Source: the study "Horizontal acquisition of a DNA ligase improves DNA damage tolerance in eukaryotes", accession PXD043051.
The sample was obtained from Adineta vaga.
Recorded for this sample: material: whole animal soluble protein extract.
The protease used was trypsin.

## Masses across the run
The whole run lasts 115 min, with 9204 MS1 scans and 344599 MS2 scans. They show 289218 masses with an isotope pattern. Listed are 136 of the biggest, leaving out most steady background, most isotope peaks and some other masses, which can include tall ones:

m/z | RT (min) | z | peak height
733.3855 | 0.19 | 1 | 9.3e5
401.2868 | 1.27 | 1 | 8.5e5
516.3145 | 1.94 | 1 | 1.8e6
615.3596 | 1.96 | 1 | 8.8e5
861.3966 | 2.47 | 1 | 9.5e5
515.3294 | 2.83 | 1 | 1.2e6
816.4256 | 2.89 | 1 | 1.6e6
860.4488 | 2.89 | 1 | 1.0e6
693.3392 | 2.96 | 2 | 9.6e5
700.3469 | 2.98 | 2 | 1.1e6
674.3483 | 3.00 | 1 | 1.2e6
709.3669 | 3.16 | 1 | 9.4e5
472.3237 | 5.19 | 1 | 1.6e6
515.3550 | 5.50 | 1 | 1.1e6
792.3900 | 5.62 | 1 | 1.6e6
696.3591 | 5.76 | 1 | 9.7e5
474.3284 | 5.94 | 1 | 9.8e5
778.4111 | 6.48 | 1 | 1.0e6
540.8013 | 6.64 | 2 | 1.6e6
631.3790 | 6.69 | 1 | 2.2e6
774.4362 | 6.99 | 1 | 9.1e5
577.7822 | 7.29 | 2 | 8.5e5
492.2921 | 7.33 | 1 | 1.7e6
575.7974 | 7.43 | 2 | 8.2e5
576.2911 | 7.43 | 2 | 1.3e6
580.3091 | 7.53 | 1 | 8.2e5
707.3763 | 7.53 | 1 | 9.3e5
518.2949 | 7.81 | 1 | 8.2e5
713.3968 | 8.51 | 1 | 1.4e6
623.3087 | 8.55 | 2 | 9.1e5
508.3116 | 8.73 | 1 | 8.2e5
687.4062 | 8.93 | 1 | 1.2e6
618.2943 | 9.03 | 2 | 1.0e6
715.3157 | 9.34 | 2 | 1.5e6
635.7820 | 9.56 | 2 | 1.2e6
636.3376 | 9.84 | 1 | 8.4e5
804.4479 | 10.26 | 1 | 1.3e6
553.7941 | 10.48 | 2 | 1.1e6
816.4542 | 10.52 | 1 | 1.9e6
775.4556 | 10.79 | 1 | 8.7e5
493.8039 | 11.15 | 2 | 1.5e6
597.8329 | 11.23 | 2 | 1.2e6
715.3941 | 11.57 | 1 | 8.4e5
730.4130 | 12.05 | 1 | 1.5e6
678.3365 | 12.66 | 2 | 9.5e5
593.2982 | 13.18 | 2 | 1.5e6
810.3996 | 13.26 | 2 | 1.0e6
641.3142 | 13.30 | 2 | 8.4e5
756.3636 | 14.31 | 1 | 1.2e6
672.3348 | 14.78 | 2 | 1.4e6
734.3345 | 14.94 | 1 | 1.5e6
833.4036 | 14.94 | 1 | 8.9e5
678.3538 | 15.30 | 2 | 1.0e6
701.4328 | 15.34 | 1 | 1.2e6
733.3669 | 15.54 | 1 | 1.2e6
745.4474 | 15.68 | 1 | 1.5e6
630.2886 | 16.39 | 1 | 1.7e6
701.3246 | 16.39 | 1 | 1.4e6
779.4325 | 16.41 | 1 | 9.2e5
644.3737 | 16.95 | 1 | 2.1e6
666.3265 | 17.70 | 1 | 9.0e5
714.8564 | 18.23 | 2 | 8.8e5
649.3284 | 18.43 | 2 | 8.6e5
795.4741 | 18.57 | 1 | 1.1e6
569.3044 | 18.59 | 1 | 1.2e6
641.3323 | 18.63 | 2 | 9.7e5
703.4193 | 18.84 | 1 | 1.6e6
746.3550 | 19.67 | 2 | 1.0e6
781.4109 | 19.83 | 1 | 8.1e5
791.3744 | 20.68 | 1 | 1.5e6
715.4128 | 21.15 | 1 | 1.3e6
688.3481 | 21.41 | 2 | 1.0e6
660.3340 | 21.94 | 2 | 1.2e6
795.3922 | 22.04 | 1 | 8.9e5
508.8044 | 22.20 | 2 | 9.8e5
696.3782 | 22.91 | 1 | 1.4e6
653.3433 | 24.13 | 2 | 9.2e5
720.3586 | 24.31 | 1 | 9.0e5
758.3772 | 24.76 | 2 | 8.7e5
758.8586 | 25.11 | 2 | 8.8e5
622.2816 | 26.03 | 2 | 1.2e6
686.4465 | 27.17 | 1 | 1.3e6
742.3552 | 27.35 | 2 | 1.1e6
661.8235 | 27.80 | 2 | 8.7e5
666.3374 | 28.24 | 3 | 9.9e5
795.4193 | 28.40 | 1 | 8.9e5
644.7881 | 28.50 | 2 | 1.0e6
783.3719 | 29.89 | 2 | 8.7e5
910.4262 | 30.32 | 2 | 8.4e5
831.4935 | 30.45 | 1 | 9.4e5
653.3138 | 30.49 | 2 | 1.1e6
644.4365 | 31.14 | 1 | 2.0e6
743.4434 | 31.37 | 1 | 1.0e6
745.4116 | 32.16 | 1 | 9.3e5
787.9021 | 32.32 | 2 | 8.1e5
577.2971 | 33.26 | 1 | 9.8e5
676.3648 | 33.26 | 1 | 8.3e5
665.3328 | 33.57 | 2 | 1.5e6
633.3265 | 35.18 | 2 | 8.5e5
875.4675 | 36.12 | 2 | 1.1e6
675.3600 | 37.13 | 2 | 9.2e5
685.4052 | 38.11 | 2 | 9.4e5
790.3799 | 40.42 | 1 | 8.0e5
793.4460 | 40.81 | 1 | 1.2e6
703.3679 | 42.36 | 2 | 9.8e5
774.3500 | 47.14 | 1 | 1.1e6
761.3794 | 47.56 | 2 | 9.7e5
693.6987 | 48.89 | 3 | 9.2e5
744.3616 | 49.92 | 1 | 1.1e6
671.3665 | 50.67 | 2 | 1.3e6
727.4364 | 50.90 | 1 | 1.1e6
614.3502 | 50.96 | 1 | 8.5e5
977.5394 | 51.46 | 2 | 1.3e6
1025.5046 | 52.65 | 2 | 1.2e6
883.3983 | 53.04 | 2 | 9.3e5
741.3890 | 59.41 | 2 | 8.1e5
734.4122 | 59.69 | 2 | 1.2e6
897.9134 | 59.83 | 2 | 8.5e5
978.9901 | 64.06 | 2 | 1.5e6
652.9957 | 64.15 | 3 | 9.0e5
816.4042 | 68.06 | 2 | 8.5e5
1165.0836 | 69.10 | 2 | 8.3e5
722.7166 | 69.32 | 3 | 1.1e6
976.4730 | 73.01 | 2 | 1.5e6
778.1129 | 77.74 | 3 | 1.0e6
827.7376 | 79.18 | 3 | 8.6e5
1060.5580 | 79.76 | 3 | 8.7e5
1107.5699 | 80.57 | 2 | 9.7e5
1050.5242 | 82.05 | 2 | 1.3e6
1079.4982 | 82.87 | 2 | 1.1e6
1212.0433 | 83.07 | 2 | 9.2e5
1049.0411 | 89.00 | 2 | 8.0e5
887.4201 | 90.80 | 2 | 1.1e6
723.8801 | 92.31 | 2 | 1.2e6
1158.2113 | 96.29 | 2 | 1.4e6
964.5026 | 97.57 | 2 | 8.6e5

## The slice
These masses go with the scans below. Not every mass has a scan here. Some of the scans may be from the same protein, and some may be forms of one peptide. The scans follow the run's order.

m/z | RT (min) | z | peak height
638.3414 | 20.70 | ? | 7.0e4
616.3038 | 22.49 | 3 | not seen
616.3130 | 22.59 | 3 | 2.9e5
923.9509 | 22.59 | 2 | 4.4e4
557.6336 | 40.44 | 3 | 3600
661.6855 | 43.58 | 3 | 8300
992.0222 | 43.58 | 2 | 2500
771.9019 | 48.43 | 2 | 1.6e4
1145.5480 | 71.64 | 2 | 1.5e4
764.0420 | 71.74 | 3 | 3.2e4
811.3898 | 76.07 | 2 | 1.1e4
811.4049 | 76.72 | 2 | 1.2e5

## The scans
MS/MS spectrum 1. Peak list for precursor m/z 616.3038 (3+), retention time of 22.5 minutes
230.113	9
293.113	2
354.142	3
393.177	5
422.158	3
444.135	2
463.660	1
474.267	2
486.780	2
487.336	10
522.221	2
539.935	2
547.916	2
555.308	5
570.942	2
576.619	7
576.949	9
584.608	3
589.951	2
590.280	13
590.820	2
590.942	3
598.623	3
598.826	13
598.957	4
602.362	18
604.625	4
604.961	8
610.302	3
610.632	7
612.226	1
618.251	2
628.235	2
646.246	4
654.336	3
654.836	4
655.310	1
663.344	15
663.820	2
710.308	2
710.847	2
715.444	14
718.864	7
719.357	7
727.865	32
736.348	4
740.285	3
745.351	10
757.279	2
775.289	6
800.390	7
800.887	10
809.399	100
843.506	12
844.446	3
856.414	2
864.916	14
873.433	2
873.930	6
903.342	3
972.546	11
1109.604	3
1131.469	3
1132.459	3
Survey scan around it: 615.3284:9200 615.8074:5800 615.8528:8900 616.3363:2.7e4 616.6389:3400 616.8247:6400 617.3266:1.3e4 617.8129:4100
Proposed peptide: TQYEESHEQIDALRK 75%
Peak identities: 487.336 [y4] | 602.362 [y5] | 715.444 [y6] | 843.506 [y7] | 972.546 [y8] | 486.780 [y8 2+] | 1109.604 [y9] | 555.308 [y9 2+] | 598.826 [y10 2+] | 663.344 [y11 2+] | 727.865 [y12 2+] | 809.399 [y13 2+] | 539.935 [y13 3+] | 873.433 [y14 2+] | 230.113 [b2] | 393.177 [b3] | 522.221 [b4] | 1132.459 [b9] | 654.336 [y11-H2O 2+] | 654.836 [y11-NH3 2+] | 718.864 [y12-H2O 2+] | 719.357 [y12-NH3 2+] | 800.390 [y13-H2O 2+] | 800.887 [y13-NH3 2+] | 864.916 [y14-NH3 2+] | 610.302 [prec-H2O 3+] | 610.632 [prec-NH3 3+] | 293.113 [int. YE] | 354.142 [int. ESH] | 422.158 [int. YEE]

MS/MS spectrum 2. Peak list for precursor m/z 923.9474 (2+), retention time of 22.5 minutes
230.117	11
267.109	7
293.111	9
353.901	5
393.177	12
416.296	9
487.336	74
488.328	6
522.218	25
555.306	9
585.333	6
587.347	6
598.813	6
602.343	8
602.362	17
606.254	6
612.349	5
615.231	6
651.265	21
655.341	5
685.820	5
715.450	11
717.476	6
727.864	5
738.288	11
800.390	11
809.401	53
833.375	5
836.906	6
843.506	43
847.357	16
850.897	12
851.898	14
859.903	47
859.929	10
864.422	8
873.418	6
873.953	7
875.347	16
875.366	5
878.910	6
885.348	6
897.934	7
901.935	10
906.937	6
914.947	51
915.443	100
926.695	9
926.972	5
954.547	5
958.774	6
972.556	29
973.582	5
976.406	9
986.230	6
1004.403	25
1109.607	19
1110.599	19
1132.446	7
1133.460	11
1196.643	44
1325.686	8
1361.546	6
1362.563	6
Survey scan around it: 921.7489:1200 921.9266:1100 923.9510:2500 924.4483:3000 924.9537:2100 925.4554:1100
Proposed peptide: TQYEESHEQIDALRK 75%
Peak identities: 416.296 [y3] | 487.336 [y4] | 602.362 [y5] | 715.450 [y6] | 843.506 [y7] | 972.556 [y8] | 1109.607 [y9] | 555.306 [y9 2+] | 1196.643 [y10] | 598.813 [y10 2+] | 1325.686 [y11] | 727.864 [y12 2+] | 809.401 [y13 2+] | 873.418 [y14 2+] | 230.117 [b2] | 393.177 [b3] | 522.218 [b4] | 651.265 [b5] | 738.288 [b6] | 875.347 [b7] | 1004.403 [b8] | 1132.446 [b9] | 850.897 [b14 2+] | 585.333 [y5-NH3] | 954.547 [y8-H2O] | 800.390 [y13-H2O 2+] | 864.422 [y14-H2O 2+] | 847.357 [a7] | 976.406 [a8] | 914.947 [prec-H2O 2+] | 915.443 [prec-NH3 2+] | 267.109 [int. HE] | 293.111 [int. YE]

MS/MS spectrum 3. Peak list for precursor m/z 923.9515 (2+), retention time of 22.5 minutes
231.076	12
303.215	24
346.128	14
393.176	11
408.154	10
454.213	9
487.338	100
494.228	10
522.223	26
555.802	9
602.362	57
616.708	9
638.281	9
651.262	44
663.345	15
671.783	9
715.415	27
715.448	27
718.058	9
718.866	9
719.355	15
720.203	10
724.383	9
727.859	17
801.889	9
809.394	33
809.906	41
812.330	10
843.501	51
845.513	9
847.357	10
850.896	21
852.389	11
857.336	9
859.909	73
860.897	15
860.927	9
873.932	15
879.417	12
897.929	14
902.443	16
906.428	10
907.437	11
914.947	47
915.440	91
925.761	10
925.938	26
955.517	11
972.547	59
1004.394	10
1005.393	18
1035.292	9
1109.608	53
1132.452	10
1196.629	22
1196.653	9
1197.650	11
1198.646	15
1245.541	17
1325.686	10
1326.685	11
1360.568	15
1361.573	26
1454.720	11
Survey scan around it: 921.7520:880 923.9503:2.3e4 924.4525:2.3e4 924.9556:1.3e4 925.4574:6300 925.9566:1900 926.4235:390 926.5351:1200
Proposed peptide: TQYEESHEQIDALRK 75%
Peak identities: 303.215 [y2] | 487.338 [y4] | 602.362 [y5] | 715.448 [y6] | 843.501 [y7] | 972.547 [y8] | 1109.608 [y9] | 1196.629 [y10] | 1325.686 [y11] | 663.345 [y11 2+] | 1454.720 [y12] | 727.859 [y12 2+] | 809.394 [y13 2+] | 393.176 [b3] | 522.223 [b4] | 651.262 [b5] | 1004.394 [b8] | 1132.452 [b9] | 1245.541 [b10] | 1360.568 [b11] | 850.896 [b14 2+] | 955.517 [y8-NH3] | 718.866 [y12-H2O 2+] | 719.355 [y12-NH3 2+] | 857.336 [b7-H2O] | 671.783 [b11-H2O 2+] | 914.947 [prec-H2O 2+] | 915.440 [prec-NH3 2+] | 1326.685 [y11 isotope]

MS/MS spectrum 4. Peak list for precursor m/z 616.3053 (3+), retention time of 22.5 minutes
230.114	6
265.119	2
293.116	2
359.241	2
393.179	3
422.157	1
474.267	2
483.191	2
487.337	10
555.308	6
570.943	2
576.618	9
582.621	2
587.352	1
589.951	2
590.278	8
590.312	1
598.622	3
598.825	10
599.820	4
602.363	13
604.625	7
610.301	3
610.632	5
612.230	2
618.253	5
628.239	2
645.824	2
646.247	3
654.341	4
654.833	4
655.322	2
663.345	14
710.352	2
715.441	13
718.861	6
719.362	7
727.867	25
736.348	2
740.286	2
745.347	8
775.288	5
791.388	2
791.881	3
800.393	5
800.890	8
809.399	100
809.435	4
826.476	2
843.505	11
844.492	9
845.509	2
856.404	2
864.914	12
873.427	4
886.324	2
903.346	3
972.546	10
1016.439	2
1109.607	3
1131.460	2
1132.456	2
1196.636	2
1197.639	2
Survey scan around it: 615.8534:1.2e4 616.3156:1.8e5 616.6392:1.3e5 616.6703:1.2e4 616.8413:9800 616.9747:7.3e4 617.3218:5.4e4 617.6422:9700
Proposed peptide: TQYEESHEQIDALRK 75%
Peak identities: 487.337 [y4] | 602.363 [y5] | 715.441 [y6] | 843.505 [y7] | 972.546 [y8] | 1109.607 [y9] | 555.308 [y9 2+] | 1196.636 [y10] | 598.825 [y10 2+] | 663.345 [y11 2+] | 727.867 [y12 2+] | 809.399 [y13 2+] | 873.427 [y14 2+] | 582.621 [y14 3+] | 230.114 [b2] | 393.179 [b3] | 1132.456 [b9] | 826.476 [y7-NH3] | 590.312 [y10-NH3 2+] | 654.341 [y11-H2O 2+] | 654.833 [y11-NH3 2+] | 718.861 [y12-H2O 2+] | 800.393 [y13-H2O 2+] | 800.890 [y13-NH3 2+] | 864.914 [y14-NH3 2+] | 610.301 [prec-H2O 3+] | 610.632 [prec-NH3 3+] | 265.119 [int. YE-CO] | 293.116 [int. YE] | 422.157 [int. YEE] | 719.362 [y12-H2O 2+ isotope] | 1197.639 [y10 isotope]

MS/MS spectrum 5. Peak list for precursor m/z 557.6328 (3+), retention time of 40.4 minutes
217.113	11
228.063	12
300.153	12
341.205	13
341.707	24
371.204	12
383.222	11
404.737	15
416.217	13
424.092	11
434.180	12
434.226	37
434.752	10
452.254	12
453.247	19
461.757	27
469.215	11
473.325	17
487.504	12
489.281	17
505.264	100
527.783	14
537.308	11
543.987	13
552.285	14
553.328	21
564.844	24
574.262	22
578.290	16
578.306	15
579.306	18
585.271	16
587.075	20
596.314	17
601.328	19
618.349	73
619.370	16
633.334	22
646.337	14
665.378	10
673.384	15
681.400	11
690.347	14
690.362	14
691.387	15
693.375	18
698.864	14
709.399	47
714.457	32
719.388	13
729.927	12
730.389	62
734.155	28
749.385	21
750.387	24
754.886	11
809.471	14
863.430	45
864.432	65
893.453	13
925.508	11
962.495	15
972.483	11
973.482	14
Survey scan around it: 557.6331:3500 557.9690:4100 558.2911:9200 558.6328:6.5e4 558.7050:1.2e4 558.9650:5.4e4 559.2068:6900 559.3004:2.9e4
Proposed peptide: KTHQTIVNMLADATK 99%
Protein: Alpha/beta hydrolase fold-3 domain-containing protein (IZO911_LOCUS768, A0A813MCJ5, Adineta steineri)
Peak identities: 434.226 [y4] | 505.264 [y5] | 618.349 [y6] | 749.385 [y7] | 863.430 [y8] | 962.495 [y9] | 596.314 [b5] | 709.399 [b6] | 404.737 [b7 2+] | 461.757 [b8 2+] | 416.217 [y4-H2O] | 601.328 [y6-NH3] | 578.306 [b5-H2O] | 691.387 [b6-H2O] | 453.247 [b8-NH3 2+] | 681.400 [a6]

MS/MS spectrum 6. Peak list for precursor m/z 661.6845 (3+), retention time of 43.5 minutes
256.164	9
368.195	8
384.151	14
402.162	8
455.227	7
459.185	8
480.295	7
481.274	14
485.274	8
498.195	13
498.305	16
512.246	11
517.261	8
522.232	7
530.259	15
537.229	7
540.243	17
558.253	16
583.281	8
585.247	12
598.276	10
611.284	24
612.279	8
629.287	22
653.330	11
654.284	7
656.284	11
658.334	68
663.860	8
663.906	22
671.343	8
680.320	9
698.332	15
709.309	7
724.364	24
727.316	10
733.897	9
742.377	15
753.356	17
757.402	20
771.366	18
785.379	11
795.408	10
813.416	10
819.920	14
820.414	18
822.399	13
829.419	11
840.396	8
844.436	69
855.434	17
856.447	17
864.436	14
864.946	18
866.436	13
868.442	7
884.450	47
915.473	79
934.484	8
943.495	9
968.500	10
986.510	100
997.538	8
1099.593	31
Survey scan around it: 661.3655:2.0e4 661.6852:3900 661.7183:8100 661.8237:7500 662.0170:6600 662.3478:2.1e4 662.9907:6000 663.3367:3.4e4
Proposed peptide: VGVAGDSAGGLIAASVC[Carbamidomethyl]HTIK 99%
Protein: Alpha/beta hydrolase fold-3 domain-containing protein (IZO911_LOCUS768, A0A813MCJ5, Adineta steineri)
Peak identities: 498.305 [y4] | 658.334 [y5] | 757.402 [y6] | 844.436 [y7] | 915.473 [y8] | 986.510 [y9] | 1099.593 [y10] | 663.860 [y13 2+] | 864.436 [y18 2+] | 256.164 [b3] | 771.366 [b10] | 884.450 [b11] | 997.538 [b12] | 480.295 [y4-H2O] | 481.274 [y4-NH3] | 968.500 [y9-H2O] | 733.897 [y15-H2O 2+] | 819.920 [y17-H2O 2+] | 820.414 [y17-NH3 2+] | 855.434 [y18-H2O 2+] | 753.356 [b10-H2O] | 866.436 [b11-H2O] | 856.447 [a11]

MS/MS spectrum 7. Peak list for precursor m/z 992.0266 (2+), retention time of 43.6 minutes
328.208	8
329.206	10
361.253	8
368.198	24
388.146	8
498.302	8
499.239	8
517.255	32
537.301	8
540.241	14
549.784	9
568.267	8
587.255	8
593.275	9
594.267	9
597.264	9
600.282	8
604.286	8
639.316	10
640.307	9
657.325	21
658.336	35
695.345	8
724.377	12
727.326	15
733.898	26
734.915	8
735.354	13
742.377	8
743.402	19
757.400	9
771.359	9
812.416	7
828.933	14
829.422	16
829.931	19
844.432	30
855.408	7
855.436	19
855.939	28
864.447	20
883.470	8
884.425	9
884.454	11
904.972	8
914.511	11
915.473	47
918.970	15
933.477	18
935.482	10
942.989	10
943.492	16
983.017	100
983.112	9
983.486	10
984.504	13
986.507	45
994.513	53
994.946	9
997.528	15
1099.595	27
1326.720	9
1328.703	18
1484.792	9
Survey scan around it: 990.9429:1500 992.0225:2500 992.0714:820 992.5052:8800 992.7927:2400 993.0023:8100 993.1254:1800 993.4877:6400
The same neutral mass as scan 6, at another charge and at about the same time. Recurring here: that scan's y4, y5, y6, y7, y8, y9, y10 and y18 2+.
Proposed peptide: VGVAGDSAGGLIAASVC[Carbamidomethyl]HTIK 99%
Protein: Alpha/beta hydrolase fold-3 domain-containing protein (IZO911_LOCUS768, A0A813MCJ5, Adineta steineri)
Peak identities: 498.302 [y4] | 658.336 [y5] | 757.400 [y6] | 844.432 [y7] | 915.473 [y8] | 986.507 [y9] | 1099.595 [y10] | 1326.720 [y13] | 1484.792 [y15] | 828.933 [y17 2+] | 864.447 [y18 2+] | 657.325 [b8] | 771.359 [b10] | 884.454 [b11] | 997.528 [b12] | 918.970 [b20 2+] | 733.898 [y15-H2O 2+] | 855.436 [y18-H2O 2+] | 855.939 [y18-NH3 2+] | 904.972 [y19-H2O 2+] | 933.477 [y20-H2O 2+] | 568.267 [b7-H2O] | 639.316 [b8-H2O] | 983.017 [prec-H2O 2+]

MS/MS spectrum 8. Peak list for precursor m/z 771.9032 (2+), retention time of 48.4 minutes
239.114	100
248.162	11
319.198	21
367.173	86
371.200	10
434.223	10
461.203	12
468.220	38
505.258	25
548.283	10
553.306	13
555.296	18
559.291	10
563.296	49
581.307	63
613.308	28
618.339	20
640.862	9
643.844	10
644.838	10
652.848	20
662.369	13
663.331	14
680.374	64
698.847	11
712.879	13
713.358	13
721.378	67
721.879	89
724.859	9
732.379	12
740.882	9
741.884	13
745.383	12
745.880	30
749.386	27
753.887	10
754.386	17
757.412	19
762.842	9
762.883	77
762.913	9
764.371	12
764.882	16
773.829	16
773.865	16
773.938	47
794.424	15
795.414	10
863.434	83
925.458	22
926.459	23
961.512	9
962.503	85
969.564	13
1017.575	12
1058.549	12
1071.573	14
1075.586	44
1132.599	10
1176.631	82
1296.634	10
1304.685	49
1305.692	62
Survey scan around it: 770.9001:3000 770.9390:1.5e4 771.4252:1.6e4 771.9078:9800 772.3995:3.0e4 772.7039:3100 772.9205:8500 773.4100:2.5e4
Against scan 5, the neutral mass is about 128.08 Da lighter. Recurring here: that scan's y4, y5, y6, y7, y8 and y9. Shifted by that mass: that scan's b5 to 468.220 (b4 here), b6 to 581.307 (b5 here).
Proposed peptide: THQTIVNMLADATK 99%
Protein: Alpha/beta hydrolase fold-3 domain-containing protein (IZO911_LOCUS768, A0A813MCJ5, Adineta steineri)
Peak identities: 248.162 [y2] | 319.198 [y3] | 434.223 [y4] | 505.258 [y5] | 618.339 [y6] | 749.386 [y7] | 863.434 [y8] | 962.503 [y9] | 1075.586 [y10] | 1176.631 [y11] | 1304.685 [y12] | 652.848 [y12 2+] | 721.378 [y13 2+] | 239.114 [b2] | 367.173 [b3] | 468.220 [b4] | 581.307 [b5] | 680.374 [b6] | 794.424 [b7] | 925.458 [b8] | 555.296 [b10 2+] | 698.847 [b13 2+] | 1058.549 [y10-NH3] | 643.844 [y12-H2O 2+] | 563.296 [b5-H2O] | 662.369 [b6-H2O] | 553.306 [a5] | 721.879 [y13 2+ isotope] | 926.459 [b8 isotope] | 1305.692 [y12 isotope]

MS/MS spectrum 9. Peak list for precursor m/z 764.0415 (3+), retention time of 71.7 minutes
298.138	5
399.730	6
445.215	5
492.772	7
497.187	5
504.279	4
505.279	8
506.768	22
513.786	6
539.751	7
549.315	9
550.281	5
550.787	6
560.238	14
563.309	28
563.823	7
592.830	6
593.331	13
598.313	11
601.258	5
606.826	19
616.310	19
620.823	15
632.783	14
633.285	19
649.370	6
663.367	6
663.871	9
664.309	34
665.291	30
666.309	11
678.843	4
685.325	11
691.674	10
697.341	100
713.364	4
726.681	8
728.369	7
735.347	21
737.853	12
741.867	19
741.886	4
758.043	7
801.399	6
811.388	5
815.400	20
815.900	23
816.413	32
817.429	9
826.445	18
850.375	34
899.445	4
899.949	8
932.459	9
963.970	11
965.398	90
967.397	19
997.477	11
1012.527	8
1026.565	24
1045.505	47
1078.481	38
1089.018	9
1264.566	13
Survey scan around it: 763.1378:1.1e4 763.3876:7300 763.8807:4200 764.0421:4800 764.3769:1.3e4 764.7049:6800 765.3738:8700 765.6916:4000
Proposed peptide: no confident match

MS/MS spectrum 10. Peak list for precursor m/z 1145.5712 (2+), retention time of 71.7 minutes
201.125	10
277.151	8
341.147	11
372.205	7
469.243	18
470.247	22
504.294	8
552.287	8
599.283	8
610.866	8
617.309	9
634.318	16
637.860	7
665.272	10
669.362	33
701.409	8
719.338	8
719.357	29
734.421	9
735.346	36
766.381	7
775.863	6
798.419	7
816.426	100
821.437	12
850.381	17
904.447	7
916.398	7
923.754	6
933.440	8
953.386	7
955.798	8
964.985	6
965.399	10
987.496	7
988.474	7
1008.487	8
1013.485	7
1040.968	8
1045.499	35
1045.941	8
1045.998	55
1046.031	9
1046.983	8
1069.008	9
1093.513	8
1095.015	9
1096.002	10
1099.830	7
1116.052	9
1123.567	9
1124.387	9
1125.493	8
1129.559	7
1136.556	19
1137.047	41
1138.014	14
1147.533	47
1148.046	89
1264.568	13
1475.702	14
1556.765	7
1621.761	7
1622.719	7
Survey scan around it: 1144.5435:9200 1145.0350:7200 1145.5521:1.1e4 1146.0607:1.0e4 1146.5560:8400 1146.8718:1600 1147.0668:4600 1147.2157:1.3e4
Proposed peptide: LSPENKFPIWLDDGC[Carbamidomethyl]E[Methyl]VTR 35%
Protein: Alpha/beta hydrolase fold-3 domain-containing protein (IZO911_LOCUS768, A0A813MCJ5, Adineta steineri), if the peptide is right
Peak identities: 735.346 [y6] | 850.381 [y7] | 965.399 [y8] | 1264.568 [y10] | 1621.761 [y13] | 1045.499 [y17 2+] | 201.125 [b2] | 669.362 [b6] | 816.426 [b7] | 988.474 [y16-NH3 2+] | 798.419 [b7-H2O] | 1136.556 [prec-H2O 2+] | 1137.047 [prec-NH3 2+] | 341.147 [int. PEN] | 469.243 [int. PENK] | 1045.998 [y17 2+ isotope]

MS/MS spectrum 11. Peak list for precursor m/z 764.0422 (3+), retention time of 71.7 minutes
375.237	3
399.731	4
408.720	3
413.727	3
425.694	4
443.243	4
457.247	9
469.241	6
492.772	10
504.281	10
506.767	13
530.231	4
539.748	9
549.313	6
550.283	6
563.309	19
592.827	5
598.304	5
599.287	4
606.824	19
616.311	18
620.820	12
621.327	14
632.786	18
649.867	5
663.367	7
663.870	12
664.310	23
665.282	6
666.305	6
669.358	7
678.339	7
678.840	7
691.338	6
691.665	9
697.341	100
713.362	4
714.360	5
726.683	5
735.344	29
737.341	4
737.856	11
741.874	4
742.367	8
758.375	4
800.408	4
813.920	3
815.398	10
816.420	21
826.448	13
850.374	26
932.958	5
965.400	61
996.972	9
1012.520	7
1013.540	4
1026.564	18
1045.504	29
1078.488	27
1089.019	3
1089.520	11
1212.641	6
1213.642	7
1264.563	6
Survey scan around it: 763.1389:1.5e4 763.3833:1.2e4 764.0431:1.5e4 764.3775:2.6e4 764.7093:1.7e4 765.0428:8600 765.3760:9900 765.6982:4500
Proposed peptide: no peptide assigned

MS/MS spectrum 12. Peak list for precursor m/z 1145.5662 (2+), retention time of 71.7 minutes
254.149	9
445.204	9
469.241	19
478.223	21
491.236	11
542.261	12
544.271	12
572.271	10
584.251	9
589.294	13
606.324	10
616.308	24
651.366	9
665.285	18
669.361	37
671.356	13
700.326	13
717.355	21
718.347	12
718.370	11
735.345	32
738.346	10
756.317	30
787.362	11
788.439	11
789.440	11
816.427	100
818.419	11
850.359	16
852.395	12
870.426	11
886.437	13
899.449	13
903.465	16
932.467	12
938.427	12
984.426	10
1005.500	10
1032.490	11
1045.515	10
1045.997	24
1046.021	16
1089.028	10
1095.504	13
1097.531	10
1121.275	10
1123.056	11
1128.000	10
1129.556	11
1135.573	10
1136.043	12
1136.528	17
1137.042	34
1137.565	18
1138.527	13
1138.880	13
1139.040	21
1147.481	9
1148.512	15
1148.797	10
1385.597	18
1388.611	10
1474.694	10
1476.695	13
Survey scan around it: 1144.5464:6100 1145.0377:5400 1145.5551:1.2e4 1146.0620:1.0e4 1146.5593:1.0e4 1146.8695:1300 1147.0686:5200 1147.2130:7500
Proposed peptide: LSPENKFPIWLDDGC[Propionamide]EVTR 35%
Protein: Alpha/beta hydrolase fold-3 domain-containing protein (IZO911_LOCUS768, A0A813MCJ5, Adineta steineri), if the peptide is right
Peak identities: 735.345 [y6] | 850.359 [y7] | 1474.694 [y12] | 932.467 [y15 2+] | 1045.515 [y17 2+] | 1089.028 [y18 2+] | 669.361 [b6] | 816.427 [b7] | 788.439 [a7] | 1137.042 [prec-NH3 2+] | 469.241 [int. PENK] | 616.308 [int. PENKF] | 1046.021 [y17 2+ isotope]

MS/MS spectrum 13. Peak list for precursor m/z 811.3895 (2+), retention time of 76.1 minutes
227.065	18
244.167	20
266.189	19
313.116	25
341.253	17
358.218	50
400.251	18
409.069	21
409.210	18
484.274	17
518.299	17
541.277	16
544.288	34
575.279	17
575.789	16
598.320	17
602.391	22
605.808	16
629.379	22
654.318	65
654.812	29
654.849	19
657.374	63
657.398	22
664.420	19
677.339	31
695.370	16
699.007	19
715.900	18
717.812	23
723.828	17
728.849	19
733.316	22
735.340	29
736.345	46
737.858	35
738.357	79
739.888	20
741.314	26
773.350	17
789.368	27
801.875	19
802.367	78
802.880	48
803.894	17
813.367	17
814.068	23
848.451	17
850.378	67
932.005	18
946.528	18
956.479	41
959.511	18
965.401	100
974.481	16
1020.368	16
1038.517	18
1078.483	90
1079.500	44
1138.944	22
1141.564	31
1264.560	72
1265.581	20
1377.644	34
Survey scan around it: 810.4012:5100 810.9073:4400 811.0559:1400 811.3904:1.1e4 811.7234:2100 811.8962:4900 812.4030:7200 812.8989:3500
Proposed peptide: FPIWLDDGC[Carbamidomethyl]E[Methyl]VTR 80%; or FPIWLDDGC[Carbamidomethyl]EVTR[Methyl] 5%
The peaks do not settle the modification site.
Protein: Alpha/beta hydrolase fold-3 domain-containing protein (IZO911_LOCUS768, A0A813MCJ5, Adineta steineri)
Peak identities, taking the likeliest candidate: 518.299 [y4] | 735.340 [y6] | 850.378 [y7] | 965.401 [y8] | 1078.483 [y9] | 1264.560 [y10] | 1377.644 [y11] | 737.858 [y12 2+] | 358.218 [b3] | 544.288 [b4] | 657.374 [b5] | 728.849 [y12-H2O 2+] | 629.379 [a5] | 802.367 [prec-H2O 2+] | 802.880 [prec-NH3 2+]

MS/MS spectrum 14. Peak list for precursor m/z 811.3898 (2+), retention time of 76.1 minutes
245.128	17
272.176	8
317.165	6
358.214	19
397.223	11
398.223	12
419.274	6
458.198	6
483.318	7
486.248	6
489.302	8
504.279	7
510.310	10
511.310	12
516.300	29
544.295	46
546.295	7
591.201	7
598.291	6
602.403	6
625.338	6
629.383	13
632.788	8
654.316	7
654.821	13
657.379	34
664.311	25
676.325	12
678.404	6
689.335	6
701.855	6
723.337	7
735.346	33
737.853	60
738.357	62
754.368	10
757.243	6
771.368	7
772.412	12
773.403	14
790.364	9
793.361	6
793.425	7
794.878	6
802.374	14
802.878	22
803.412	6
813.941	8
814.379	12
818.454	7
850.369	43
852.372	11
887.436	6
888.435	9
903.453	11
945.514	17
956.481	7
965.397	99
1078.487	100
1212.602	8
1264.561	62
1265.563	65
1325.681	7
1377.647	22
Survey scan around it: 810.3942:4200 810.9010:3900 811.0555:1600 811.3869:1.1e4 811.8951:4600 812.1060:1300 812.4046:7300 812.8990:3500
Proposed peptide: FPIWLDDGC[Propionamide]EVTR 70%
Protein: Alpha/beta hydrolase fold-3 domain-containing protein (IZO911_LOCUS768, A0A813MCJ5, Adineta steineri), if the peptide is right
Peak identities: 504.279 [y4] | 735.346 [y6] | 850.369 [y7] | 965.397 [y8] | 1078.487 [y9] | 1264.561 [y10] | 632.788 [y10 2+] | 1377.647 [y11] | 689.335 [y11 2+] | 737.853 [y12 2+] | 245.128 [b2] | 358.214 [b3] | 544.295 [b4] | 657.379 [b5] | 772.412 [b6] | 887.436 [b7] | 516.300 [a4] | 629.383 [a5] | 802.374 [prec-H2O 2+] | 802.878 [prec-NH3 2+] | 397.223 [int. PIW] | 510.310 [int. PIWL] | 625.338 [int. PIWLD] | 738.357 [y12 2+ isotope] | 1265.563 [y10 isotope]

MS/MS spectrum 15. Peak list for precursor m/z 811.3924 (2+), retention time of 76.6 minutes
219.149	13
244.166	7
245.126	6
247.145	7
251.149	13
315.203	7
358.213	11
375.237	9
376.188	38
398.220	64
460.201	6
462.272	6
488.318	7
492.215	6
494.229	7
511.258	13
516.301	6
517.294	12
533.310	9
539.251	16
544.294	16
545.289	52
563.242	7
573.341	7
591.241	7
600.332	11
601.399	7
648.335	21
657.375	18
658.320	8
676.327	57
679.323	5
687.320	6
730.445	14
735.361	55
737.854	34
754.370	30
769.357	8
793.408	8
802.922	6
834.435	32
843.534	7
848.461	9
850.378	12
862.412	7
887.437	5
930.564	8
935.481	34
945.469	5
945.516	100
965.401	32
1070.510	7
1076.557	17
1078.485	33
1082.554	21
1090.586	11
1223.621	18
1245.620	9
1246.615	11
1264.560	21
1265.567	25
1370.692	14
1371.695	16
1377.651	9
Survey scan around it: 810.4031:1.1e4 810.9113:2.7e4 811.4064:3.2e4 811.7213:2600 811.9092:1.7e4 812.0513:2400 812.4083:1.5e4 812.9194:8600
Proposed peptide: none found

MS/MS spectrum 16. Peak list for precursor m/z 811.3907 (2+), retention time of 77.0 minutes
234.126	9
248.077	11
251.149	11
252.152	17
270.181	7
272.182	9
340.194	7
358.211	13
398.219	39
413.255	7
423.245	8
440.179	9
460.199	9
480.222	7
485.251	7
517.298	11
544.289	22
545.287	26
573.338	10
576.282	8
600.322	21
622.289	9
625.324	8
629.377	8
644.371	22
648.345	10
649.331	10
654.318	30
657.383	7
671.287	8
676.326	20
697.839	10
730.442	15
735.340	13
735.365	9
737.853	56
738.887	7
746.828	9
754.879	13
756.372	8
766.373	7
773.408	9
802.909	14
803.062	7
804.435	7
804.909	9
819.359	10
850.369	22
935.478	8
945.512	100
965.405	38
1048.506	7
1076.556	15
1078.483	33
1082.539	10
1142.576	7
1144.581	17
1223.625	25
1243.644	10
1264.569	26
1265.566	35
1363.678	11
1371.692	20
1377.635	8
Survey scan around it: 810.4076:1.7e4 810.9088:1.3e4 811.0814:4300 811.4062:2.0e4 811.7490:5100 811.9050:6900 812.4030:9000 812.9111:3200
Proposed peptide: FPIWLDDGC[Carbamidomethyl]E[Methyl]VTR 75%; or FPIWLDDGC[Carbamidomethyl]EVTR[Methyl] 5%
The peaks do not settle the modification site.
Protein: Alpha/beta hydrolase fold-3 domain-containing protein (IZO911_LOCUS768, A0A813MCJ5, Adineta steineri)
Peak identities, taking the likeliest candidate: 735.340 [y6] | 850.369 [y7] | 965.405 [y8] | 1078.483 [y9] | 1264.569 [y10] | 1377.635 [y11] | 737.853 [y12 2+] | 358.211 [b3] | 544.289 [b4] | 657.383 [b5] | 629.377 [a5] | 413.255 [int. IWL] | 1265.566 [y10 isotope]

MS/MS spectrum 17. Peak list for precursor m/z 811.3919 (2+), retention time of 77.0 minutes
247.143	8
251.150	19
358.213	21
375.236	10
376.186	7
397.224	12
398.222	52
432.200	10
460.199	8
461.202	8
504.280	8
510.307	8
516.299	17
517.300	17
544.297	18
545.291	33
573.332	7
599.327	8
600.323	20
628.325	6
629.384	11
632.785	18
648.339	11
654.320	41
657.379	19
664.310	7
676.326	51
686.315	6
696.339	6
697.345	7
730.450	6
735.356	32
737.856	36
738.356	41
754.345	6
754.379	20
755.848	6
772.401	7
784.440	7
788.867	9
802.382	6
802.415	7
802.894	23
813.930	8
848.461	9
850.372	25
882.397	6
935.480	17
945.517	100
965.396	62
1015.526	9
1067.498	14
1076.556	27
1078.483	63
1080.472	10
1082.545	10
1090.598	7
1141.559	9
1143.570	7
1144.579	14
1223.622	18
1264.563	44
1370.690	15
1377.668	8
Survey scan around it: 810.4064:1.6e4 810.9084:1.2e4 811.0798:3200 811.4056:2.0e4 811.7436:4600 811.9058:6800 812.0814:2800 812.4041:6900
Proposed peptide: unidentified

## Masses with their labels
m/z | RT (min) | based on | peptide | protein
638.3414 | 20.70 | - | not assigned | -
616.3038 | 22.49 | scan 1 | TQYEESHEQIDALRK (uncertain) | -
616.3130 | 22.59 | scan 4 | TQYEESHEQIDALRK (uncertain) | -
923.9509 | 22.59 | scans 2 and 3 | TQYEESHEQIDALRK (uncertain) | -
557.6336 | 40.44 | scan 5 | KTHQTIVNMLADATK | Alpha/beta hydrolase fold-3 domain-containing protein (A0A813MCJ5)
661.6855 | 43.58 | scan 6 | VGVAGDSAGGLIAASVC[Carbamidomethyl]HTIK | Alpha/beta hydrolase fold-3 domain-containing protein (A0A813MCJ5)
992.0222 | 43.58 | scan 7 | VGVAGDSAGGLIAASVC[Carbamidomethyl]HTIK | Alpha/beta hydrolase fold-3 domain-containing protein (A0A813MCJ5)
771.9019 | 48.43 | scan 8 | THQTIVNMLADATK | Alpha/beta hydrolase fold-3 domain-containing protein (A0A813MCJ5)
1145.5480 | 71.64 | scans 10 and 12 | LSPENKFPIWLDDGC[Propionamide]EVTR (only a guess) | Alpha/beta hydrolase fold-3 domain-containing protein (A0A813MCJ5), if the peptide is right
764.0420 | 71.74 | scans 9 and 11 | not assigned | -
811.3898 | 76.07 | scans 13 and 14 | FPIWLDDGC[Carbamidomethyl]E[Methyl]VTR (site uncertain) | Alpha/beta hydrolase fold-3 domain-containing protein (A0A813MCJ5)
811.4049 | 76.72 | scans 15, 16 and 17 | FPIWLDDGC[Carbamidomethyl]E[Methyl]VTR (site uncertain) | Alpha/beta hydrolase fold-3 domain-containing protein (A0A813MCJ5)

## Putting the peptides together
- Scans 5, 6, 7, 8, 13 and 16: 4 peptides of Alpha/beta hydrolase fold-3 domain-containing protein (IZO911_LOCUS768, A0A813MCJ5, Adineta steineri). These scans cover residues 99-113, 129-141 and 801-821 of its 955 residues. Scans 10, 12 and 14 may belong here too.